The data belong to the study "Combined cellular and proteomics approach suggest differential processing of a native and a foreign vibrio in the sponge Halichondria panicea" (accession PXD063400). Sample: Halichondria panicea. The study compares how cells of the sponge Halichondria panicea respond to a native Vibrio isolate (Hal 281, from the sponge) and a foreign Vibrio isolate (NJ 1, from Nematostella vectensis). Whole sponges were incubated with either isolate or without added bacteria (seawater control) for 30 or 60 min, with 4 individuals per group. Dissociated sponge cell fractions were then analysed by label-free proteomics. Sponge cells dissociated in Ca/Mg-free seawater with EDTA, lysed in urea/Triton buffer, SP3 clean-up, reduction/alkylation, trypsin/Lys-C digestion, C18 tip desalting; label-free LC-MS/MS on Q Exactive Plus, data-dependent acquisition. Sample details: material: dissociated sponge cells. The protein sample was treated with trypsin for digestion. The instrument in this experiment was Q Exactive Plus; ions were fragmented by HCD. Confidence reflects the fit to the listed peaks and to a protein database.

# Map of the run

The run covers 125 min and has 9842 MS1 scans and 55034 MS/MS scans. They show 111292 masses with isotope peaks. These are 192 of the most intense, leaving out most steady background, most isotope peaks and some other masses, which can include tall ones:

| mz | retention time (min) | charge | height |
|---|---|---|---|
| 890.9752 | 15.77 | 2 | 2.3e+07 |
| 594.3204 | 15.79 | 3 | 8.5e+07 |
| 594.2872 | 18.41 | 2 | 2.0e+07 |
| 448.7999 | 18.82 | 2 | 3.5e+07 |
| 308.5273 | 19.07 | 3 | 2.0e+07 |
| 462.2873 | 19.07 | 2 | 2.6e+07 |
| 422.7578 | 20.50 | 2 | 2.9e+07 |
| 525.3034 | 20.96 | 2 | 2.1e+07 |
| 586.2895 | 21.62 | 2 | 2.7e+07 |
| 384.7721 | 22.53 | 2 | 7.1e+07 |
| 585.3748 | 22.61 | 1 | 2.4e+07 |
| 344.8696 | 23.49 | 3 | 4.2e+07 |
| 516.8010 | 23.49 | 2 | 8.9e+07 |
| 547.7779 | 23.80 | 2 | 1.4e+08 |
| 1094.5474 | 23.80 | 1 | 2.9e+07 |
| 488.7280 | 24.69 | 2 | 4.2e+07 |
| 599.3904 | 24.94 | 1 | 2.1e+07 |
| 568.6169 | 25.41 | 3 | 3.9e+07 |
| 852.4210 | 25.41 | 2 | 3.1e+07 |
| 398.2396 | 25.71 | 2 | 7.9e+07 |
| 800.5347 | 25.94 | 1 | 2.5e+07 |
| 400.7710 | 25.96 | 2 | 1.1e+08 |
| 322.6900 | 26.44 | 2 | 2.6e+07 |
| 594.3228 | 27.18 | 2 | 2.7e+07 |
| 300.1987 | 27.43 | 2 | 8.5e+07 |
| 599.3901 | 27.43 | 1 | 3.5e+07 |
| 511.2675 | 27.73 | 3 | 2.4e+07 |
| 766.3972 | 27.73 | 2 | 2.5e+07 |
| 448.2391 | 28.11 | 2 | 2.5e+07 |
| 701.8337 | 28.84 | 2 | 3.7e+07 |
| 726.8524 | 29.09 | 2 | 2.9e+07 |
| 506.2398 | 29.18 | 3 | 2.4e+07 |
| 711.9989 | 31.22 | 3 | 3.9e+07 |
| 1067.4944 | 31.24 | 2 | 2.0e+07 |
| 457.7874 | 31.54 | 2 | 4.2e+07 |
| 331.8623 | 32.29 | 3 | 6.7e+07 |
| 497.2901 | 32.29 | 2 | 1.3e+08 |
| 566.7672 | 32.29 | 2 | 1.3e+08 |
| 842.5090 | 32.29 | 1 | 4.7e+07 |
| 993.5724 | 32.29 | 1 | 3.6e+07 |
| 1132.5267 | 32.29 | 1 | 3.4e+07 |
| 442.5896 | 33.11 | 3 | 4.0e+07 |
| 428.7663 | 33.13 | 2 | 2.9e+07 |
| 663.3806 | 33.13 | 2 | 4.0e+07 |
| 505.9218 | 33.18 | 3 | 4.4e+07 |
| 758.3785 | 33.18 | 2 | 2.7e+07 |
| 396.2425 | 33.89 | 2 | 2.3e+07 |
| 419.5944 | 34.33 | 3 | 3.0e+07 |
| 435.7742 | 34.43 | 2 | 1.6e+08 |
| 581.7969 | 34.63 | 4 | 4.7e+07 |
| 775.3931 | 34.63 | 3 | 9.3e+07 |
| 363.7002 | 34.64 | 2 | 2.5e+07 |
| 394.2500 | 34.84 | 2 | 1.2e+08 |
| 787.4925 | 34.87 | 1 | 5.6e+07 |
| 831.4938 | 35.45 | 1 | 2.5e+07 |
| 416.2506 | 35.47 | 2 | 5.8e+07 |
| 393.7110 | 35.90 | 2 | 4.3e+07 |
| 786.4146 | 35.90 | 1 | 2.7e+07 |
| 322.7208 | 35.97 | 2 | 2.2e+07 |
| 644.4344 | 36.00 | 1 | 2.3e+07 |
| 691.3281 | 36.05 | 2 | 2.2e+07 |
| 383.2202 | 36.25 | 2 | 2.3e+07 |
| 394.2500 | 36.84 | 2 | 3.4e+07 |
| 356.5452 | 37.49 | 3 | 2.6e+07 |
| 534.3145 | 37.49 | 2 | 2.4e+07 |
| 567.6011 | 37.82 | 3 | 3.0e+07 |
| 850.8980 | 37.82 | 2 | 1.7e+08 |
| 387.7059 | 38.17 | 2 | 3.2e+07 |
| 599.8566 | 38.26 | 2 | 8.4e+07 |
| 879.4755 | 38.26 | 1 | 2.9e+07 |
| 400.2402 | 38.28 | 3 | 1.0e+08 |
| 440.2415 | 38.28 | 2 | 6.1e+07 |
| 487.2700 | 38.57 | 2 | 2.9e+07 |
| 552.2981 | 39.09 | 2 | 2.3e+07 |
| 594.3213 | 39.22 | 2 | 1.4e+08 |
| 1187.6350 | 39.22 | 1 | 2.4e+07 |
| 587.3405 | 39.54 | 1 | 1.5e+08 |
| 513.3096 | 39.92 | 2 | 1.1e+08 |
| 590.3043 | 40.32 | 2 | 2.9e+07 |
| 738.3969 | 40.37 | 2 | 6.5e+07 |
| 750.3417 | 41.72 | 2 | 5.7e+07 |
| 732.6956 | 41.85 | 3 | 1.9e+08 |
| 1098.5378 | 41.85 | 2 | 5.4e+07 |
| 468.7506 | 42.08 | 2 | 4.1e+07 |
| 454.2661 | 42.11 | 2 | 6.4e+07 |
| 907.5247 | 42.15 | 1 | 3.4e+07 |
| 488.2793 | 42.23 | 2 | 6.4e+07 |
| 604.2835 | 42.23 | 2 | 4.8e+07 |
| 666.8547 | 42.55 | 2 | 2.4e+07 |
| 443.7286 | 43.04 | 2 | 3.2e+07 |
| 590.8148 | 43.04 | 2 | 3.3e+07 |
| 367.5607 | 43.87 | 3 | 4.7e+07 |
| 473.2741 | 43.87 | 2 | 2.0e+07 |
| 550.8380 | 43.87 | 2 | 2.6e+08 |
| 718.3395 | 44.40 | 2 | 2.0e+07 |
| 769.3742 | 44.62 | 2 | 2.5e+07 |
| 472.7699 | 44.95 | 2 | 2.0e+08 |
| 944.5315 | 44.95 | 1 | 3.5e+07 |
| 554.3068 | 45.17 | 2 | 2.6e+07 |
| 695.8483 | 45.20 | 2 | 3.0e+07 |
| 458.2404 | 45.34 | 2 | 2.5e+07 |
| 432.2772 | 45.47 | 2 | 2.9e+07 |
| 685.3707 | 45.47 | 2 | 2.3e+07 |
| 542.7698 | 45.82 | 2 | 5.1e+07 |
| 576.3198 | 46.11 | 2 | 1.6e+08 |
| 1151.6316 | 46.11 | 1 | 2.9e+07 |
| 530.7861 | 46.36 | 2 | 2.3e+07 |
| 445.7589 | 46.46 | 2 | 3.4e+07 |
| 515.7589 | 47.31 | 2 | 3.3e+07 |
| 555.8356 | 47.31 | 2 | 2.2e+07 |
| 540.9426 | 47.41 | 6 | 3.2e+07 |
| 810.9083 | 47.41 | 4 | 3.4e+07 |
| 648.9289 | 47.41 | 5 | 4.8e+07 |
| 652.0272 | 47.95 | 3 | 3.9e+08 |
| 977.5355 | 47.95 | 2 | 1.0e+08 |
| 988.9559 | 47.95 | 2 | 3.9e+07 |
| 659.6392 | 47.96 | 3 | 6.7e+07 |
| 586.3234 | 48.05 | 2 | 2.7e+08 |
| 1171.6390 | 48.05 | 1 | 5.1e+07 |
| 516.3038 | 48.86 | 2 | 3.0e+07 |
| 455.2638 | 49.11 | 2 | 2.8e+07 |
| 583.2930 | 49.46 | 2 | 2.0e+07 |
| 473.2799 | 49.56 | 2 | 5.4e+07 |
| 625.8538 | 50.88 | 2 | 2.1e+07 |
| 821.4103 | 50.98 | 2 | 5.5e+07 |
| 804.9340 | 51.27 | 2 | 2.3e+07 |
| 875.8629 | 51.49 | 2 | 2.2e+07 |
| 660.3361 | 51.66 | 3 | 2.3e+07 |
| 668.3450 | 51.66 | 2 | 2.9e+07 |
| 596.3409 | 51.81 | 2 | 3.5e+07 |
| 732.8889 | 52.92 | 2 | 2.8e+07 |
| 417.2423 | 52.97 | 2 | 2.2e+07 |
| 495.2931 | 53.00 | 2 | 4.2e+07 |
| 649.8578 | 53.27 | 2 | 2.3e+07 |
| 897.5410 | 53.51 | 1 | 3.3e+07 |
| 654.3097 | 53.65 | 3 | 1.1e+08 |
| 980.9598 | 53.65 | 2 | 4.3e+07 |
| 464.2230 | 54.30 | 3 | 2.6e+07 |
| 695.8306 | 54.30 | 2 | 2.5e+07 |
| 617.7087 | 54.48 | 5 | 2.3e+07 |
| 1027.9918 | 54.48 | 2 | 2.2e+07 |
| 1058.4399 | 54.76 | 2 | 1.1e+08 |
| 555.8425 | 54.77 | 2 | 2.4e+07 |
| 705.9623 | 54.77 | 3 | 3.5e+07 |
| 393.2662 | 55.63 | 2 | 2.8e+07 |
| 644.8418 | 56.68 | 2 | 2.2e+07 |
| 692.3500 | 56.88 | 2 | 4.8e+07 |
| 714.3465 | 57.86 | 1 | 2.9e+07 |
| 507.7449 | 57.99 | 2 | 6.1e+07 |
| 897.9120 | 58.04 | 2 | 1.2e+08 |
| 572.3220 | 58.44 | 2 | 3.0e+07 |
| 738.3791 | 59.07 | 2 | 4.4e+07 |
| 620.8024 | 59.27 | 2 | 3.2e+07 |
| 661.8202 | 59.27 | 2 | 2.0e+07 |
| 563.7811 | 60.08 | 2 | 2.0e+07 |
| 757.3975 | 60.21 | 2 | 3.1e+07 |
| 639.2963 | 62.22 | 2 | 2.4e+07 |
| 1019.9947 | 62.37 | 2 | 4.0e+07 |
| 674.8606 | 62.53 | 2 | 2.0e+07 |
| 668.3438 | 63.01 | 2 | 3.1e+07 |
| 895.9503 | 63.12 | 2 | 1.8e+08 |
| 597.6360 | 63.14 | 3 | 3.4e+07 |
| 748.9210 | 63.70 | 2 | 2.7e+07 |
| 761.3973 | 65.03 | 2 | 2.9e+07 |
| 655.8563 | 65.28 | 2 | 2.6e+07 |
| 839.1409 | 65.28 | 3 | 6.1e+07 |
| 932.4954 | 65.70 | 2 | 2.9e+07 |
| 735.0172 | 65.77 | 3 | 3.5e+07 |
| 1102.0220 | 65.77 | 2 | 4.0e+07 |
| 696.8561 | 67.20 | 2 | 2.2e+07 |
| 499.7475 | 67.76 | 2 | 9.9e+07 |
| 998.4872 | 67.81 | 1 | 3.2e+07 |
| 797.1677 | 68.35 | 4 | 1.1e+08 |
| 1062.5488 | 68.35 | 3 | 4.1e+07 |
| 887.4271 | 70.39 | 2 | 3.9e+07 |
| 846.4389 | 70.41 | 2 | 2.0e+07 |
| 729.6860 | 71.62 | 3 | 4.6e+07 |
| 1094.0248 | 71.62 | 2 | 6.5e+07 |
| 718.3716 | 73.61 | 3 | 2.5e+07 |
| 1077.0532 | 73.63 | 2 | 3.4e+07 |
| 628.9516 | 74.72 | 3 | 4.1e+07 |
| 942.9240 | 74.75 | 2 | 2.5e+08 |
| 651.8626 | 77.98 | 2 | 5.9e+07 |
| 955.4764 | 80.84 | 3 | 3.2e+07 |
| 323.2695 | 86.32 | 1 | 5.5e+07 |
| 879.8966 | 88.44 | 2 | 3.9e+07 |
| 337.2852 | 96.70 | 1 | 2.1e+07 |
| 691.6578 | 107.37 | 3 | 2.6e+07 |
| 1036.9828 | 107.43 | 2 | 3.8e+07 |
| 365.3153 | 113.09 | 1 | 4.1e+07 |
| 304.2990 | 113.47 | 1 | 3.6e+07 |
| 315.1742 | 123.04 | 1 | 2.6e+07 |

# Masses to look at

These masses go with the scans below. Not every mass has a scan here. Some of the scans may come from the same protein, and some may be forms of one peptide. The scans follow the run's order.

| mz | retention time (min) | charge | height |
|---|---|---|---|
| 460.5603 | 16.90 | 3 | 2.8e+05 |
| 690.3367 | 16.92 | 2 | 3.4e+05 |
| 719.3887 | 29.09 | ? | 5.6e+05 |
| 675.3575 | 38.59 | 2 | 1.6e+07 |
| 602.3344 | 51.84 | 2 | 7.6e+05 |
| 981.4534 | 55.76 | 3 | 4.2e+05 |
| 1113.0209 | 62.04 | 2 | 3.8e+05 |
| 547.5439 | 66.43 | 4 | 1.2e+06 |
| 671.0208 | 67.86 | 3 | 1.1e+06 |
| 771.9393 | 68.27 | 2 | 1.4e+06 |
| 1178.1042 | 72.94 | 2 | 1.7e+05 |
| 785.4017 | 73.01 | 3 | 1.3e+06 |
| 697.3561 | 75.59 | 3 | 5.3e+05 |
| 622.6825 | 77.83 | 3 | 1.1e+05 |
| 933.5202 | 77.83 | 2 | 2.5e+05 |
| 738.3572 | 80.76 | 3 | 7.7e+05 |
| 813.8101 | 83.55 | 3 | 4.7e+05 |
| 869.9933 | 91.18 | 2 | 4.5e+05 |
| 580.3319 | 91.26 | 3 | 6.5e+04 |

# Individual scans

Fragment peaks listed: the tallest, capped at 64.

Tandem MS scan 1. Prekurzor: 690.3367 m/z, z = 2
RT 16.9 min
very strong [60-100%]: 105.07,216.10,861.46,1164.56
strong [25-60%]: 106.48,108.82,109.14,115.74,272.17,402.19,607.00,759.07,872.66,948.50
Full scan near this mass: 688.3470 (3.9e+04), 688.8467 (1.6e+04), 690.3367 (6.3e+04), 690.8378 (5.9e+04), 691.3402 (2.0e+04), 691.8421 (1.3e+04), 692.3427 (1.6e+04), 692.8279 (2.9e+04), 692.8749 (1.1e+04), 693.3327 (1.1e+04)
Best match: SQSESPHQNLPR, 0.90
Source protein: Cystathionine beta-synthase (A0A6C0SL54, Halichondria panicea)
Peak annotations:
b2: 216.10
y2: 272.17
y7: 861.46
y8: 948.50
y10: 1164.56

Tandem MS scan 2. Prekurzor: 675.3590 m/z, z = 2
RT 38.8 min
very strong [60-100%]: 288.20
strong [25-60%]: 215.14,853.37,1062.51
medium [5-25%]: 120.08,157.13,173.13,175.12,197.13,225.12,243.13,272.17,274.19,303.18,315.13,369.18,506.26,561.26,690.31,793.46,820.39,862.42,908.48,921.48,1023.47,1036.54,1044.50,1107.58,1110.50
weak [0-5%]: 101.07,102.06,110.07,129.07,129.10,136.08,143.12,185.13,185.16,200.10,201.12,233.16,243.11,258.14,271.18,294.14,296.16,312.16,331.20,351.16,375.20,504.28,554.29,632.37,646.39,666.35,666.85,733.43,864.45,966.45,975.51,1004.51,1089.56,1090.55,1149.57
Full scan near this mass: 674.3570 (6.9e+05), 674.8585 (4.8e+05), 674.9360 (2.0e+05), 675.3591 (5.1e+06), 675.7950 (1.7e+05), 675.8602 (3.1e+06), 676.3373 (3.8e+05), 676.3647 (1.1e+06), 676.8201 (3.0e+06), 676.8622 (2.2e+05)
Best match: AINQGMTTSLGVR via the M+2 peak, 0.80; else AIN(+0.98)QGMTTSLGVR via the M+1 peak, 0.05
Source protein: Proteasome subunit alpha type (A0A3S8NV26, Halichondria panicea)
Peak annotations for the leading candidate:
Imm-Q: 101.07
a2: 157.13
y1: 175.12
b2: 185.13
a3: 271.18
y2: 274.19
y3: 331.20
y6: 632.37
y7: 733.43
y8: 864.45
y9: 921.48

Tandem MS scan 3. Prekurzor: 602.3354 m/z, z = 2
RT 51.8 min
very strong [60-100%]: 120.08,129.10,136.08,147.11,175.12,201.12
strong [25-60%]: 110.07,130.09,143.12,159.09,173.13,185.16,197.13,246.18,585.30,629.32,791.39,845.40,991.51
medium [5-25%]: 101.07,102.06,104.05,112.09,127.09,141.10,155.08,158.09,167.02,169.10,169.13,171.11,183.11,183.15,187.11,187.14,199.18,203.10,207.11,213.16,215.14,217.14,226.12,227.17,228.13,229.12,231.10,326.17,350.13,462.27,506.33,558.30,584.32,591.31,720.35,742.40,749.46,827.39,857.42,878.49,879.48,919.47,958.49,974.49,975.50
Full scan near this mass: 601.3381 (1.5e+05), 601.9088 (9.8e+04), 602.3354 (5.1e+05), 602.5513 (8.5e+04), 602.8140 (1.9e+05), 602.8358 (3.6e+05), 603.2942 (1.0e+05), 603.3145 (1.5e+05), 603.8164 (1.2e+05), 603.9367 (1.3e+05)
Best match: (-17.03)-QLTEDKFIVK, 0.99
Source protein: 26S proteasome regulatory subunit 10B (A0A3S8NV04, Halichondria panicea)
Peak annotations:
Imm-Q: 101.07
Imm-E: 102.06
Imm-F: 120.08
y1-H2O: 129.10
y1-NH3: 130.09
y1: 147.11
a2: 197.13
b2-H2O: 207.11
y2: 246.18
b3: 326.17
y4: 506.33
y6: 749.46
b7-H2O: 827.39
b7: 845.40
y7: 878.49
b8: 958.49

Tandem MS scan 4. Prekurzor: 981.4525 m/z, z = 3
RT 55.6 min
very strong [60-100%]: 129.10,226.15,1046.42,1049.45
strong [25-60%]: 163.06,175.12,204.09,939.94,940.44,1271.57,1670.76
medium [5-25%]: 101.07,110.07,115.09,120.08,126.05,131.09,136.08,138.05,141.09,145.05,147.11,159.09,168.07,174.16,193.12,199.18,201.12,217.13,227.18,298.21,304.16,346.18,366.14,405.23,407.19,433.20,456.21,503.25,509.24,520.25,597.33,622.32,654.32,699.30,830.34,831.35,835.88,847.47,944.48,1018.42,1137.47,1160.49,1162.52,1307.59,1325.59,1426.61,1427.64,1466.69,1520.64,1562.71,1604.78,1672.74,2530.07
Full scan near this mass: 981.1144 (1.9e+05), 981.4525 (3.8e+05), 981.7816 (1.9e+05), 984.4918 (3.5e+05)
Best match: RPSDNEMSEPKPFTYLPQEFDEER via the M+1 peak, 0.90
Source protein: Nuclear factor NF-kappa-B p105 subunit (A0A6C0SMS8, Halichondria panicea)
Peak annotations:
Imm-Q: 101.07
Imm-F: 120.08
Imm-Y: 136.08
y1: 175.12
y2: 304.16
int PFT: 346.18
y3: 433.20
b4: 456.21
int PFTY: 509.24
int PFTYL: 622.32
b6: 699.30
b7: 830.34
y13++: 835.88
y15-NH3++: 939.94
y15-NH3++ 13C: 940.44
a9: 1018.42
b9: 1046.42
y8: 1049.45
y9: 1162.52
b11: 1271.57
y10-H2O: 1307.59
y10: 1325.59
y13: 1670.76

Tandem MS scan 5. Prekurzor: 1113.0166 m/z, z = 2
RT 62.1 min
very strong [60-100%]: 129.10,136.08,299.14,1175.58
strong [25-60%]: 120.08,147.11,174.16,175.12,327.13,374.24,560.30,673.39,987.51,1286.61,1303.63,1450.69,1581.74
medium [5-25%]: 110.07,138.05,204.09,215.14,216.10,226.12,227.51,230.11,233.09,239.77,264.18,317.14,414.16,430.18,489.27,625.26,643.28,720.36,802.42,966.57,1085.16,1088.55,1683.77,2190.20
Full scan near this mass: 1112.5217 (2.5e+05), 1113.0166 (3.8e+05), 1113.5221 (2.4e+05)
Best match: YYSQTMFQSTGQELADNLK via the M+1 peak, 0.99
Source protein: Putative piwi-1 (A0A2S1PRW5, Halichondria panicea)
Peak annotations:
Imm-F: 120.08
y1-H2O: 129.10
Imm-Y: 136.08
y1: 147.11
int SQ: 216.10
int QT: 230.11
int TM: 233.09
a2: 299.14
int SQT: 317.14
b2: 327.13
y3: 374.24
b3: 414.16
y4: 489.27
y5: 560.30
b5-H2O: 625.26
b5: 643.28
y6: 673.39
y7: 802.42
y9: 987.51
y10: 1088.55
y11: 1175.58
y12-NH3: 1286.61
y12: 1303.63
y13: 1450.69
y14: 1581.74

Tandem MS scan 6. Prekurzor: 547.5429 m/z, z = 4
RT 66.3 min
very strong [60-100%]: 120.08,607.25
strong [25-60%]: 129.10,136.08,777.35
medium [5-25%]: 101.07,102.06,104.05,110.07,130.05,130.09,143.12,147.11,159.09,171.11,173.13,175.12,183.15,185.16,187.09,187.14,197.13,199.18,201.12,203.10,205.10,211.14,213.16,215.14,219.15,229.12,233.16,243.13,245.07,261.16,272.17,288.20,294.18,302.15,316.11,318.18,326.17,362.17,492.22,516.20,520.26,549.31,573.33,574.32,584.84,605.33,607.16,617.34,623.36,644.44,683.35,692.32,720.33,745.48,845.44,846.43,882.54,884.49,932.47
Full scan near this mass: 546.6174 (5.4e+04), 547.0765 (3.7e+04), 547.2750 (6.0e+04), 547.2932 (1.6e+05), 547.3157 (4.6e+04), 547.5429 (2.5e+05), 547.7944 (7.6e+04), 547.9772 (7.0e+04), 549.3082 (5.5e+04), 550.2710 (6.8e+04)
Best match: RYGDDLGLEDAVHTAVLTLK via the M+1 peak, 0.90
Source protein: Proteasome subunit alpha type (A0A3Q8QF12, Halichondria panicea)
Peak annotations:
Imm-E: 102.06
Imm-H: 110.07
y1-H2O: 129.10
y1-NH3: 130.09
Imm-Y: 136.08
y1: 147.11
int EDA: 316.11
b4: 492.22
b5: 607.25
b6: 720.33
y7: 745.48
b7: 777.35
y8: 882.54

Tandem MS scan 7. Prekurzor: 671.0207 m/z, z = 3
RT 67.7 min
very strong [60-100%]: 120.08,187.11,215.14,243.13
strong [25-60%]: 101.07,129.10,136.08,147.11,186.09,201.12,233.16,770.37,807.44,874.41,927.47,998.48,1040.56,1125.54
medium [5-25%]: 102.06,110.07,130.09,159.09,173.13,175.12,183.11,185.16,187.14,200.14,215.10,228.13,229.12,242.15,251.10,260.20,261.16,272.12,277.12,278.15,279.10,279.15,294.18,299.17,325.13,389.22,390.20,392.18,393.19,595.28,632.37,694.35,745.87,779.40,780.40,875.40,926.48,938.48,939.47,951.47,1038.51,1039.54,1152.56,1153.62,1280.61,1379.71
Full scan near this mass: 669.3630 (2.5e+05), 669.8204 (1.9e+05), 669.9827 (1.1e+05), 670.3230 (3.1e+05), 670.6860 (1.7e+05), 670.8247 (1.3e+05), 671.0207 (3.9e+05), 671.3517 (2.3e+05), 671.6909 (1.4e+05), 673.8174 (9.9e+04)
Best match: LEFLQVQEDYIKDELK via the M+1 peak, 0.98
Source protein: 26S proteasome regulatory subunit 6B (A0A3S8NV18, Halichondria panicea)
Peak annotations:
Imm-Q: 101.07
Imm-E: 102.06
Imm-F: 120.08
y1-H2O: 129.10
y1-NH3: 130.09
Imm-Y: 136.08
y1: 147.11
a2: 215.14
b2: 243.13
y2: 260.20
int FLQ: 389.22
b3: 390.20
int DYI: 392.18
y5: 632.37
y12-NH3++: 745.87
y9: 1152.56
y10: 1280.61
y11: 1379.71

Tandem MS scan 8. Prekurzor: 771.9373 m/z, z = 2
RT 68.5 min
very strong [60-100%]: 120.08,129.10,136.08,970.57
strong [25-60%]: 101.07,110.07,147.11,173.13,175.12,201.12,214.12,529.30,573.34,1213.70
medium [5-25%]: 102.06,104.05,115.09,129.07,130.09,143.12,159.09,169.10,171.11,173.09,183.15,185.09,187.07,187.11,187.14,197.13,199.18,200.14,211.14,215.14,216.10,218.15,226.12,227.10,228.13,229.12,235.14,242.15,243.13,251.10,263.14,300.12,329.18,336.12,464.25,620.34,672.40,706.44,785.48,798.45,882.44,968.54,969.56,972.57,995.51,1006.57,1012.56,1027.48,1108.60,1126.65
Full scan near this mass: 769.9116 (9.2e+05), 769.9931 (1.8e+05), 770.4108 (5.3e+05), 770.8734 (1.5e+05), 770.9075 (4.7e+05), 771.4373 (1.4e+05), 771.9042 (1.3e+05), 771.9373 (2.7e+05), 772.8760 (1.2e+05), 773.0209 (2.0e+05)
Best match: SLQSGVGQIVGEVLR via the M+1 peak, 0.99
Source protein: 26S proteasome regulatory subunit 10B (A0A3S8NV04, Halichondria panicea)
Peak annotations:
Imm-Q: 101.07
Imm-E: 102.06
a2: 173.13
y1: 175.12
b2: 201.12
int GVG: 214.12
b3: 329.18
y5: 573.34
y6: 672.40
y7: 785.48
y9: 970.57
y11: 1126.65
y12: 1213.70

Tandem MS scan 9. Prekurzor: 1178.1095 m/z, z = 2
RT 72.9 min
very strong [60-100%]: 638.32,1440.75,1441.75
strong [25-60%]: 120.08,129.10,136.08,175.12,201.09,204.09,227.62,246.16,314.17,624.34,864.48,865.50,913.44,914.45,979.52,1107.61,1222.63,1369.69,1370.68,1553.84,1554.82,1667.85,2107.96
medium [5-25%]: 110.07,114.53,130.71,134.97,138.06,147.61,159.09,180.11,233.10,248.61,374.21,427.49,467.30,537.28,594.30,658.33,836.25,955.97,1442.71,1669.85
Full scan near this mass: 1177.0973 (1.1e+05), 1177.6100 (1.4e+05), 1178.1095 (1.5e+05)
Best match: AELEGWNLAFDKDLITYQAR via the M+2 peak, 0.99
Source protein: Putative piwi-1 (A0A2S1PRW5, Halichondria panicea)
Peak annotations:
Imm-F: 120.08
Imm-Y: 136.08
Imm-W: 159.09
y1: 175.12
b2: 201.09
y2: 246.16
b3: 314.17
y3: 374.21
y4: 537.28
y5: 638.32
y7: 864.48
b8: 913.44
y8: 979.52
y9: 1107.61
y10: 1222.63
y11: 1369.69
y12: 1440.75
y12 13C: 1441.75
y13: 1553.84
y14: 1667.85

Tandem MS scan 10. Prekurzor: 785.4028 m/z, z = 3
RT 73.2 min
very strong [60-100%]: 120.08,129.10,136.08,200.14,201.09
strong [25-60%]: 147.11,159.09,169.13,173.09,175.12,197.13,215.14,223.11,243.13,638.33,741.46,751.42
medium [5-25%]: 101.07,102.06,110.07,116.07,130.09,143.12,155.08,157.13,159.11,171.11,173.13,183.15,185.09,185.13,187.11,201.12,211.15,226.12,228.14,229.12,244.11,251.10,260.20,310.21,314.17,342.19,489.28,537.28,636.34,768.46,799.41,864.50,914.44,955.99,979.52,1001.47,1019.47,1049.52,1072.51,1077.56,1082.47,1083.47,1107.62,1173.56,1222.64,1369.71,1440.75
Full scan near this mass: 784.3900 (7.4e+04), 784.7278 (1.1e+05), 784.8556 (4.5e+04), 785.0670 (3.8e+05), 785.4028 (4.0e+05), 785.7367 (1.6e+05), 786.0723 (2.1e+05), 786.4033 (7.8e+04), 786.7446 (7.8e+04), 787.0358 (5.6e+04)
Best match: AELEGWNLAFDKDLITYQAR via the M+1 peak, 0.99
Source protein: Putative piwi-1 (A0A2S1PRW5, Halichondria panicea)
Peak annotations:
Imm-Q: 101.07
Imm-E: 102.06
Imm-F: 120.08
Imm-Y: 136.08
Imm-W: 159.09
a2: 173.09
y1: 175.12
b2: 201.09
b3: 314.17
y4: 537.28
y5: 638.33
y6: 751.42
y7: 864.50
y16++: 955.99
y8: 979.52
y9: 1107.62
y10: 1222.64
y11: 1369.71
y12: 1440.75

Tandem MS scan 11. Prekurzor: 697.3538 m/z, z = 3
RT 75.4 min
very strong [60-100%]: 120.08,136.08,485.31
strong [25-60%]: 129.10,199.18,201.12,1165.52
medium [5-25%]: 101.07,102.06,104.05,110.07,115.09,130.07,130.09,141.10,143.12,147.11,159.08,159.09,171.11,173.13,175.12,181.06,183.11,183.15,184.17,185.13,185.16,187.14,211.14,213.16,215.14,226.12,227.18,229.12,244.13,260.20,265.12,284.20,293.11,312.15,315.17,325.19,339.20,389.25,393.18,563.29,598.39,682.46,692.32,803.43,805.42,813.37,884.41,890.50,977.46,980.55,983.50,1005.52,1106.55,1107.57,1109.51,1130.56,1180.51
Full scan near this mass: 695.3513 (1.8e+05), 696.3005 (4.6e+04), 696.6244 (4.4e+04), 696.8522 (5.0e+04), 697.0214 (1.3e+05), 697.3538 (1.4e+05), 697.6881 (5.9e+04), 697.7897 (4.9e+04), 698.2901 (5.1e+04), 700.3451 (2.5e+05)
Best match: DGVGDGQLAAVTDYEIPQIK via the M+1 peak, 0.90
Source protein: Putative piwi-1 (A0A2S1PRW5, Halichondria panicea)
Peak annotations:
Imm-Q: 101.07
Imm-E: 102.06
y1-H2O: 129.10
y1-NH3: 130.09
Imm-Y: 136.08
y1: 147.11
a3: 244.13
y2: 260.20
int IPQ: 339.20
y4: 485.31
y5: 598.39
b9: 813.37
b10: 884.41
y7: 890.50
y8: 1005.52

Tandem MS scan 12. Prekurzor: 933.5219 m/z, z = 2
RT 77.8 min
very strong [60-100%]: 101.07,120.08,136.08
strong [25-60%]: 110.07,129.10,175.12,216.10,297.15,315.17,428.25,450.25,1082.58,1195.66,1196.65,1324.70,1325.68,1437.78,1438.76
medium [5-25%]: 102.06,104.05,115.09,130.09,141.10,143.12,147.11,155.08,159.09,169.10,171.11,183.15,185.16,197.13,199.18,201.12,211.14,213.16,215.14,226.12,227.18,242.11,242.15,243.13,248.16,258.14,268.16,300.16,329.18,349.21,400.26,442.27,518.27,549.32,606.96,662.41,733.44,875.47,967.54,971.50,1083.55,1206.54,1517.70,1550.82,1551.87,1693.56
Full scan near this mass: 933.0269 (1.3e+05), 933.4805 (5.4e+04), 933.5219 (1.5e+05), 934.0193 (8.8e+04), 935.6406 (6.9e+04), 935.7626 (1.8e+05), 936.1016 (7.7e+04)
Best match: VSQILELDSFALVTTTK via the M+1 peak, 0.99
Source protein: Cystathionine beta-synthase (A0A6C0SL54, Halichondria panicea)
Peak annotations:
Imm-Q: 101.07
Imm-E: 102.06
Imm-F: 120.08
y1-H2O: 129.10
y1-NH3: 130.09
y1: 147.11
b2-H2O: 169.10
y2: 248.16
b3-H2O: 297.15
b3: 315.17
int SQI: 329.18
y3: 349.21
a4: 400.26
b4: 428.25
int SQIL: 442.27
y4: 450.25
y5: 549.32
y6: 662.41
y7: 733.44
y9: 967.54
y10: 1082.58
y11: 1195.66
y12: 1324.70
y13: 1437.78

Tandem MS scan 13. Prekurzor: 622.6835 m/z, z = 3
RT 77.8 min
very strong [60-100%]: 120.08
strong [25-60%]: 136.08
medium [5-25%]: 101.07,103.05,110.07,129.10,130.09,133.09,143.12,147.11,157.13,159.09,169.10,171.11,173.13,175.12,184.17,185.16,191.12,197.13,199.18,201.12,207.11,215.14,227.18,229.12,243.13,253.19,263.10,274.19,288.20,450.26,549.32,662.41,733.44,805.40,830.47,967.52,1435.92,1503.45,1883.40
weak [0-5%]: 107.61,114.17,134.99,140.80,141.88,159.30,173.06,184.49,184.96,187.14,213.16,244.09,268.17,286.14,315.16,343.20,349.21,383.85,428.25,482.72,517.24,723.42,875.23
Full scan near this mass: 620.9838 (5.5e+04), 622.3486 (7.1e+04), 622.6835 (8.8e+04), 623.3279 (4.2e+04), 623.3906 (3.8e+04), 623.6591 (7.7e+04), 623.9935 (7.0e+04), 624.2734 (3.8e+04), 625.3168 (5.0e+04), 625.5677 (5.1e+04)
Best match: VSQILELDSFALVTTTK via the M+1 peak, 0.99
Source protein: Cystathionine beta-synthase (A0A6C0SL54, Halichondria panicea)
Peak annotations:
Imm-Q: 101.07
Imm-F: 120.08
y1-H2O: 129.10
y1-NH3: 130.09
y1: 147.11
b2-H2O: 169.10
b3: 315.16
y3: 349.21
b4: 428.25
y4: 450.26
y5: 549.32
y6: 662.41
y7: 733.44

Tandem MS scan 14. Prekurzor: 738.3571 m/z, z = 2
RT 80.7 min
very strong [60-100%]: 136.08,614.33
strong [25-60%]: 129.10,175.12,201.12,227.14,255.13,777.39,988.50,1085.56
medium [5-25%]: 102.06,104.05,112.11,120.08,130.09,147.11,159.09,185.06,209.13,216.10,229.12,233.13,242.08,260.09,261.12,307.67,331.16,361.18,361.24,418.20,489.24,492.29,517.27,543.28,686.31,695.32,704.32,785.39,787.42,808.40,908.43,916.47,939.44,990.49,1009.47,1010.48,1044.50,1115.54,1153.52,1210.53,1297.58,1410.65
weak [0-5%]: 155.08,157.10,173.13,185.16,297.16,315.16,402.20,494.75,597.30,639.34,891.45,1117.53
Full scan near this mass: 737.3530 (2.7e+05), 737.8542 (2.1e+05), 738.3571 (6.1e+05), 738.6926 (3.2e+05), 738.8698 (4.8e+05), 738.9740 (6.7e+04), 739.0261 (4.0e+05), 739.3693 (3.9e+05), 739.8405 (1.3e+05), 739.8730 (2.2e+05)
Best match: DSGVAEEFFMTLK via the M+2 peak, 0.99
Source protein: Putative piwi-1 (A0A2S1PRW5, Halichondria panicea)
Peak annotations:
Imm-E: 102.06
Imm-M: 104.05
Imm-F: 120.08
y1-H2O: 129.10
y1-NH3: 130.09
y1: 147.11
b2-H2O: 185.06
b3-H2O: 242.08
b3: 260.09
y3: 361.24
y4: 492.29
y5: 639.34
y8: 1044.50
y9: 1115.54

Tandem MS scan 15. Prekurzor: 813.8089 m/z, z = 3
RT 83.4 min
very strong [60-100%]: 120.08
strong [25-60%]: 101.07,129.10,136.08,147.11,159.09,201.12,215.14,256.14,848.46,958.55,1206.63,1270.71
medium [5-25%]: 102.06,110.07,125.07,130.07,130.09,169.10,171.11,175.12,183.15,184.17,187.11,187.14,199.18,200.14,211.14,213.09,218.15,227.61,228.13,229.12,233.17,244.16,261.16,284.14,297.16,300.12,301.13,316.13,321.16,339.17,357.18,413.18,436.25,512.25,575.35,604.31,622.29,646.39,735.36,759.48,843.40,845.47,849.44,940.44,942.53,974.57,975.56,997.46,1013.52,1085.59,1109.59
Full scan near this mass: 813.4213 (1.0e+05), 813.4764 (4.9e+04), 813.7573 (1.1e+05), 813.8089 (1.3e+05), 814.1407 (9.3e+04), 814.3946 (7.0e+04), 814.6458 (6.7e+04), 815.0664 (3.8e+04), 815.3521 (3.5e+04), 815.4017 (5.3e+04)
Best match: LFLDKDLIPLPAQSQLAPFIAK via the M+1 peak, 0.99
Source protein: Ferrochelatase (A0A6C0SNW7, Halichondria panicea)
Peak annotations:
Imm-Q: 101.07
Imm-F: 120.08
y1-H2O: 129.10
y1-NH3: 130.09
y1: 147.11
y2-H2O: 200.14
y2-NH3: 201.12
y2: 218.15
a2: 233.17
b2: 261.16
int PAQ: 297.16
int PAQSQ: 512.25
y5: 575.35
y6: 646.39
y7: 759.48
b7: 845.47
b8: 958.55
y9: 974.57
y18++: 975.56
y10-NH3: 1085.59
y12: 1270.71

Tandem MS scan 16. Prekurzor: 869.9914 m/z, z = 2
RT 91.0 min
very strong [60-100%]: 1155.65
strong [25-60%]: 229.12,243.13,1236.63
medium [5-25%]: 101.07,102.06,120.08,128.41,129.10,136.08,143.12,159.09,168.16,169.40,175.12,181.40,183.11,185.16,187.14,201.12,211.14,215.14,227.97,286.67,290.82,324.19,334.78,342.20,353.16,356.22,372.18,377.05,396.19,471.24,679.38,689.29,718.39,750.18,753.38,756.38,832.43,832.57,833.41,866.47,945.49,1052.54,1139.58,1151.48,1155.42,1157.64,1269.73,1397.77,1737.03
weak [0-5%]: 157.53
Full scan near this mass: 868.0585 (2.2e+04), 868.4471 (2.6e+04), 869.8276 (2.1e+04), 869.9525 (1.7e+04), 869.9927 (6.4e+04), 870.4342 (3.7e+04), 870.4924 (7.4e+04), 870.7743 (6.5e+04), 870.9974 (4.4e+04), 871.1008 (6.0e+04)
Best match: EVIELPLLNPELFGR, 0.99
Source protein: 26S proteasome regulatory subunit 10B (A0A3S8NV04, Halichondria panicea)
Peak annotations:
a1: 102.06
Imm-F: 120.08
y1: 175.12
a2: 201.12
int LP: 211.14
int IE-CO: 215.14
b2: 229.12
int IE: 243.13
b3-H2O: 324.19
b3: 342.20
int IEL: 356.22
b4: 471.24
y6: 718.39
y7: 832.43
y10: 1155.65
y12: 1397.77

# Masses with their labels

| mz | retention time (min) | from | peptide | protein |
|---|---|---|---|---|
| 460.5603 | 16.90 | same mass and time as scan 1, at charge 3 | SQSESPHQNLPR | Cystathionine beta-synthase (A0A6C0SL54) |
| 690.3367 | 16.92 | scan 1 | SQSESPHQNLPR | Cystathionine beta-synthase (A0A6C0SL54) |
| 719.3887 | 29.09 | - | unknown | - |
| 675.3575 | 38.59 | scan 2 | AINQGMTTSLGVR via the M+2 peak (uncertain) | Proteasome subunit alpha type (A0A3S8NV26) |
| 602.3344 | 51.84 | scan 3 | (-17.03)-QLTEDKFIVK | 26S proteasome regulatory subunit 10B (A0A3S8NV04) |
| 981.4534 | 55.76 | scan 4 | RPSDNEMSEPKPFTYLPQEFDEER via the M+1 peak | Nuclear factor NF-kappa-B p105 subunit (A0A6C0SMS8) |
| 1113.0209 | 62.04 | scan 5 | YYSQTMFQSTGQELADNLK via the M+1 peak | Putative piwi-1 (A0A2S1PRW5) |
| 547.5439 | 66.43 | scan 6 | RYGDDLGLEDAVHTAVLTLK via the M+1 peak | Proteasome subunit alpha type (A0A3Q8QF12) |
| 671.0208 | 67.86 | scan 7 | LEFLQVQEDYIKDELK via the M+1 peak | 26S proteasome regulatory subunit 6B (A0A3S8NV18) |
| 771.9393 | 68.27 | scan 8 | SLQSGVGQIVGEVLR via the M+1 peak | 26S proteasome regulatory subunit 10B (A0A3S8NV04) |
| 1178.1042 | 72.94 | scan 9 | AELEGWNLAFDKDLITYQAR via the M+2 peak | Putative piwi-1 (A0A2S1PRW5) |
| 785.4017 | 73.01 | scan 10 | AELEGWNLAFDKDLITYQAR via the M+1 peak | Putative piwi-1 (A0A2S1PRW5) |
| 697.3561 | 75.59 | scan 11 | DGVGDGQLAAVTDYEIPQIK via the M+1 peak | Putative piwi-1 (A0A2S1PRW5) |
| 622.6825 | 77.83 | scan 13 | VSQILELDSFALVTTTK via the M+1 peak | Cystathionine beta-synthase (A0A6C0SL54) |
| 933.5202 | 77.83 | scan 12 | VSQILELDSFALVTTTK via the M+1 peak | Cystathionine beta-synthase (A0A6C0SL54) |
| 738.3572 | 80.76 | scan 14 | DSGVAEEFFMTLK via the M+2 peak | Putative piwi-1 (A0A2S1PRW5) |
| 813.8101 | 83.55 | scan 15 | LFLDKDLIPLPAQSQLAPFIAK via the M+1 peak | Ferrochelatase (A0A6C0SNW7) |
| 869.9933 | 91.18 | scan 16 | EVIELPLLNPELFGR | 26S proteasome regulatory subunit 10B (A0A3S8NV04) |
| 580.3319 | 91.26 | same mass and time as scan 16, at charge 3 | EVIELPLLNPELFGR | 26S proteasome regulatory subunit 10B (A0A3S8NV04) |

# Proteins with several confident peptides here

- Scans 1, 12 and 13: 2 peptides of Cystathionine beta-synthase (A0A6C0SL54, Halichondria panicea). These scans cover residues 28-39 and 468-484 of its 511 residues.
- Scans 3, 8 and 16: 3 peptides of 26S proteasome regulatory subunit 10B (A0A3S8NV04, Halichondria panicea). These scans cover residues 52-76 and 151-165 of its 393 residues.
- Scans 5, 9, 10, 11 and 14: 4 peptides of Putative piwi-1 (A0A2S1PRW5, Halichondria panicea). These scans cover residues 457-476, 525-537, 686-704 and 730-749 of its 890 residues.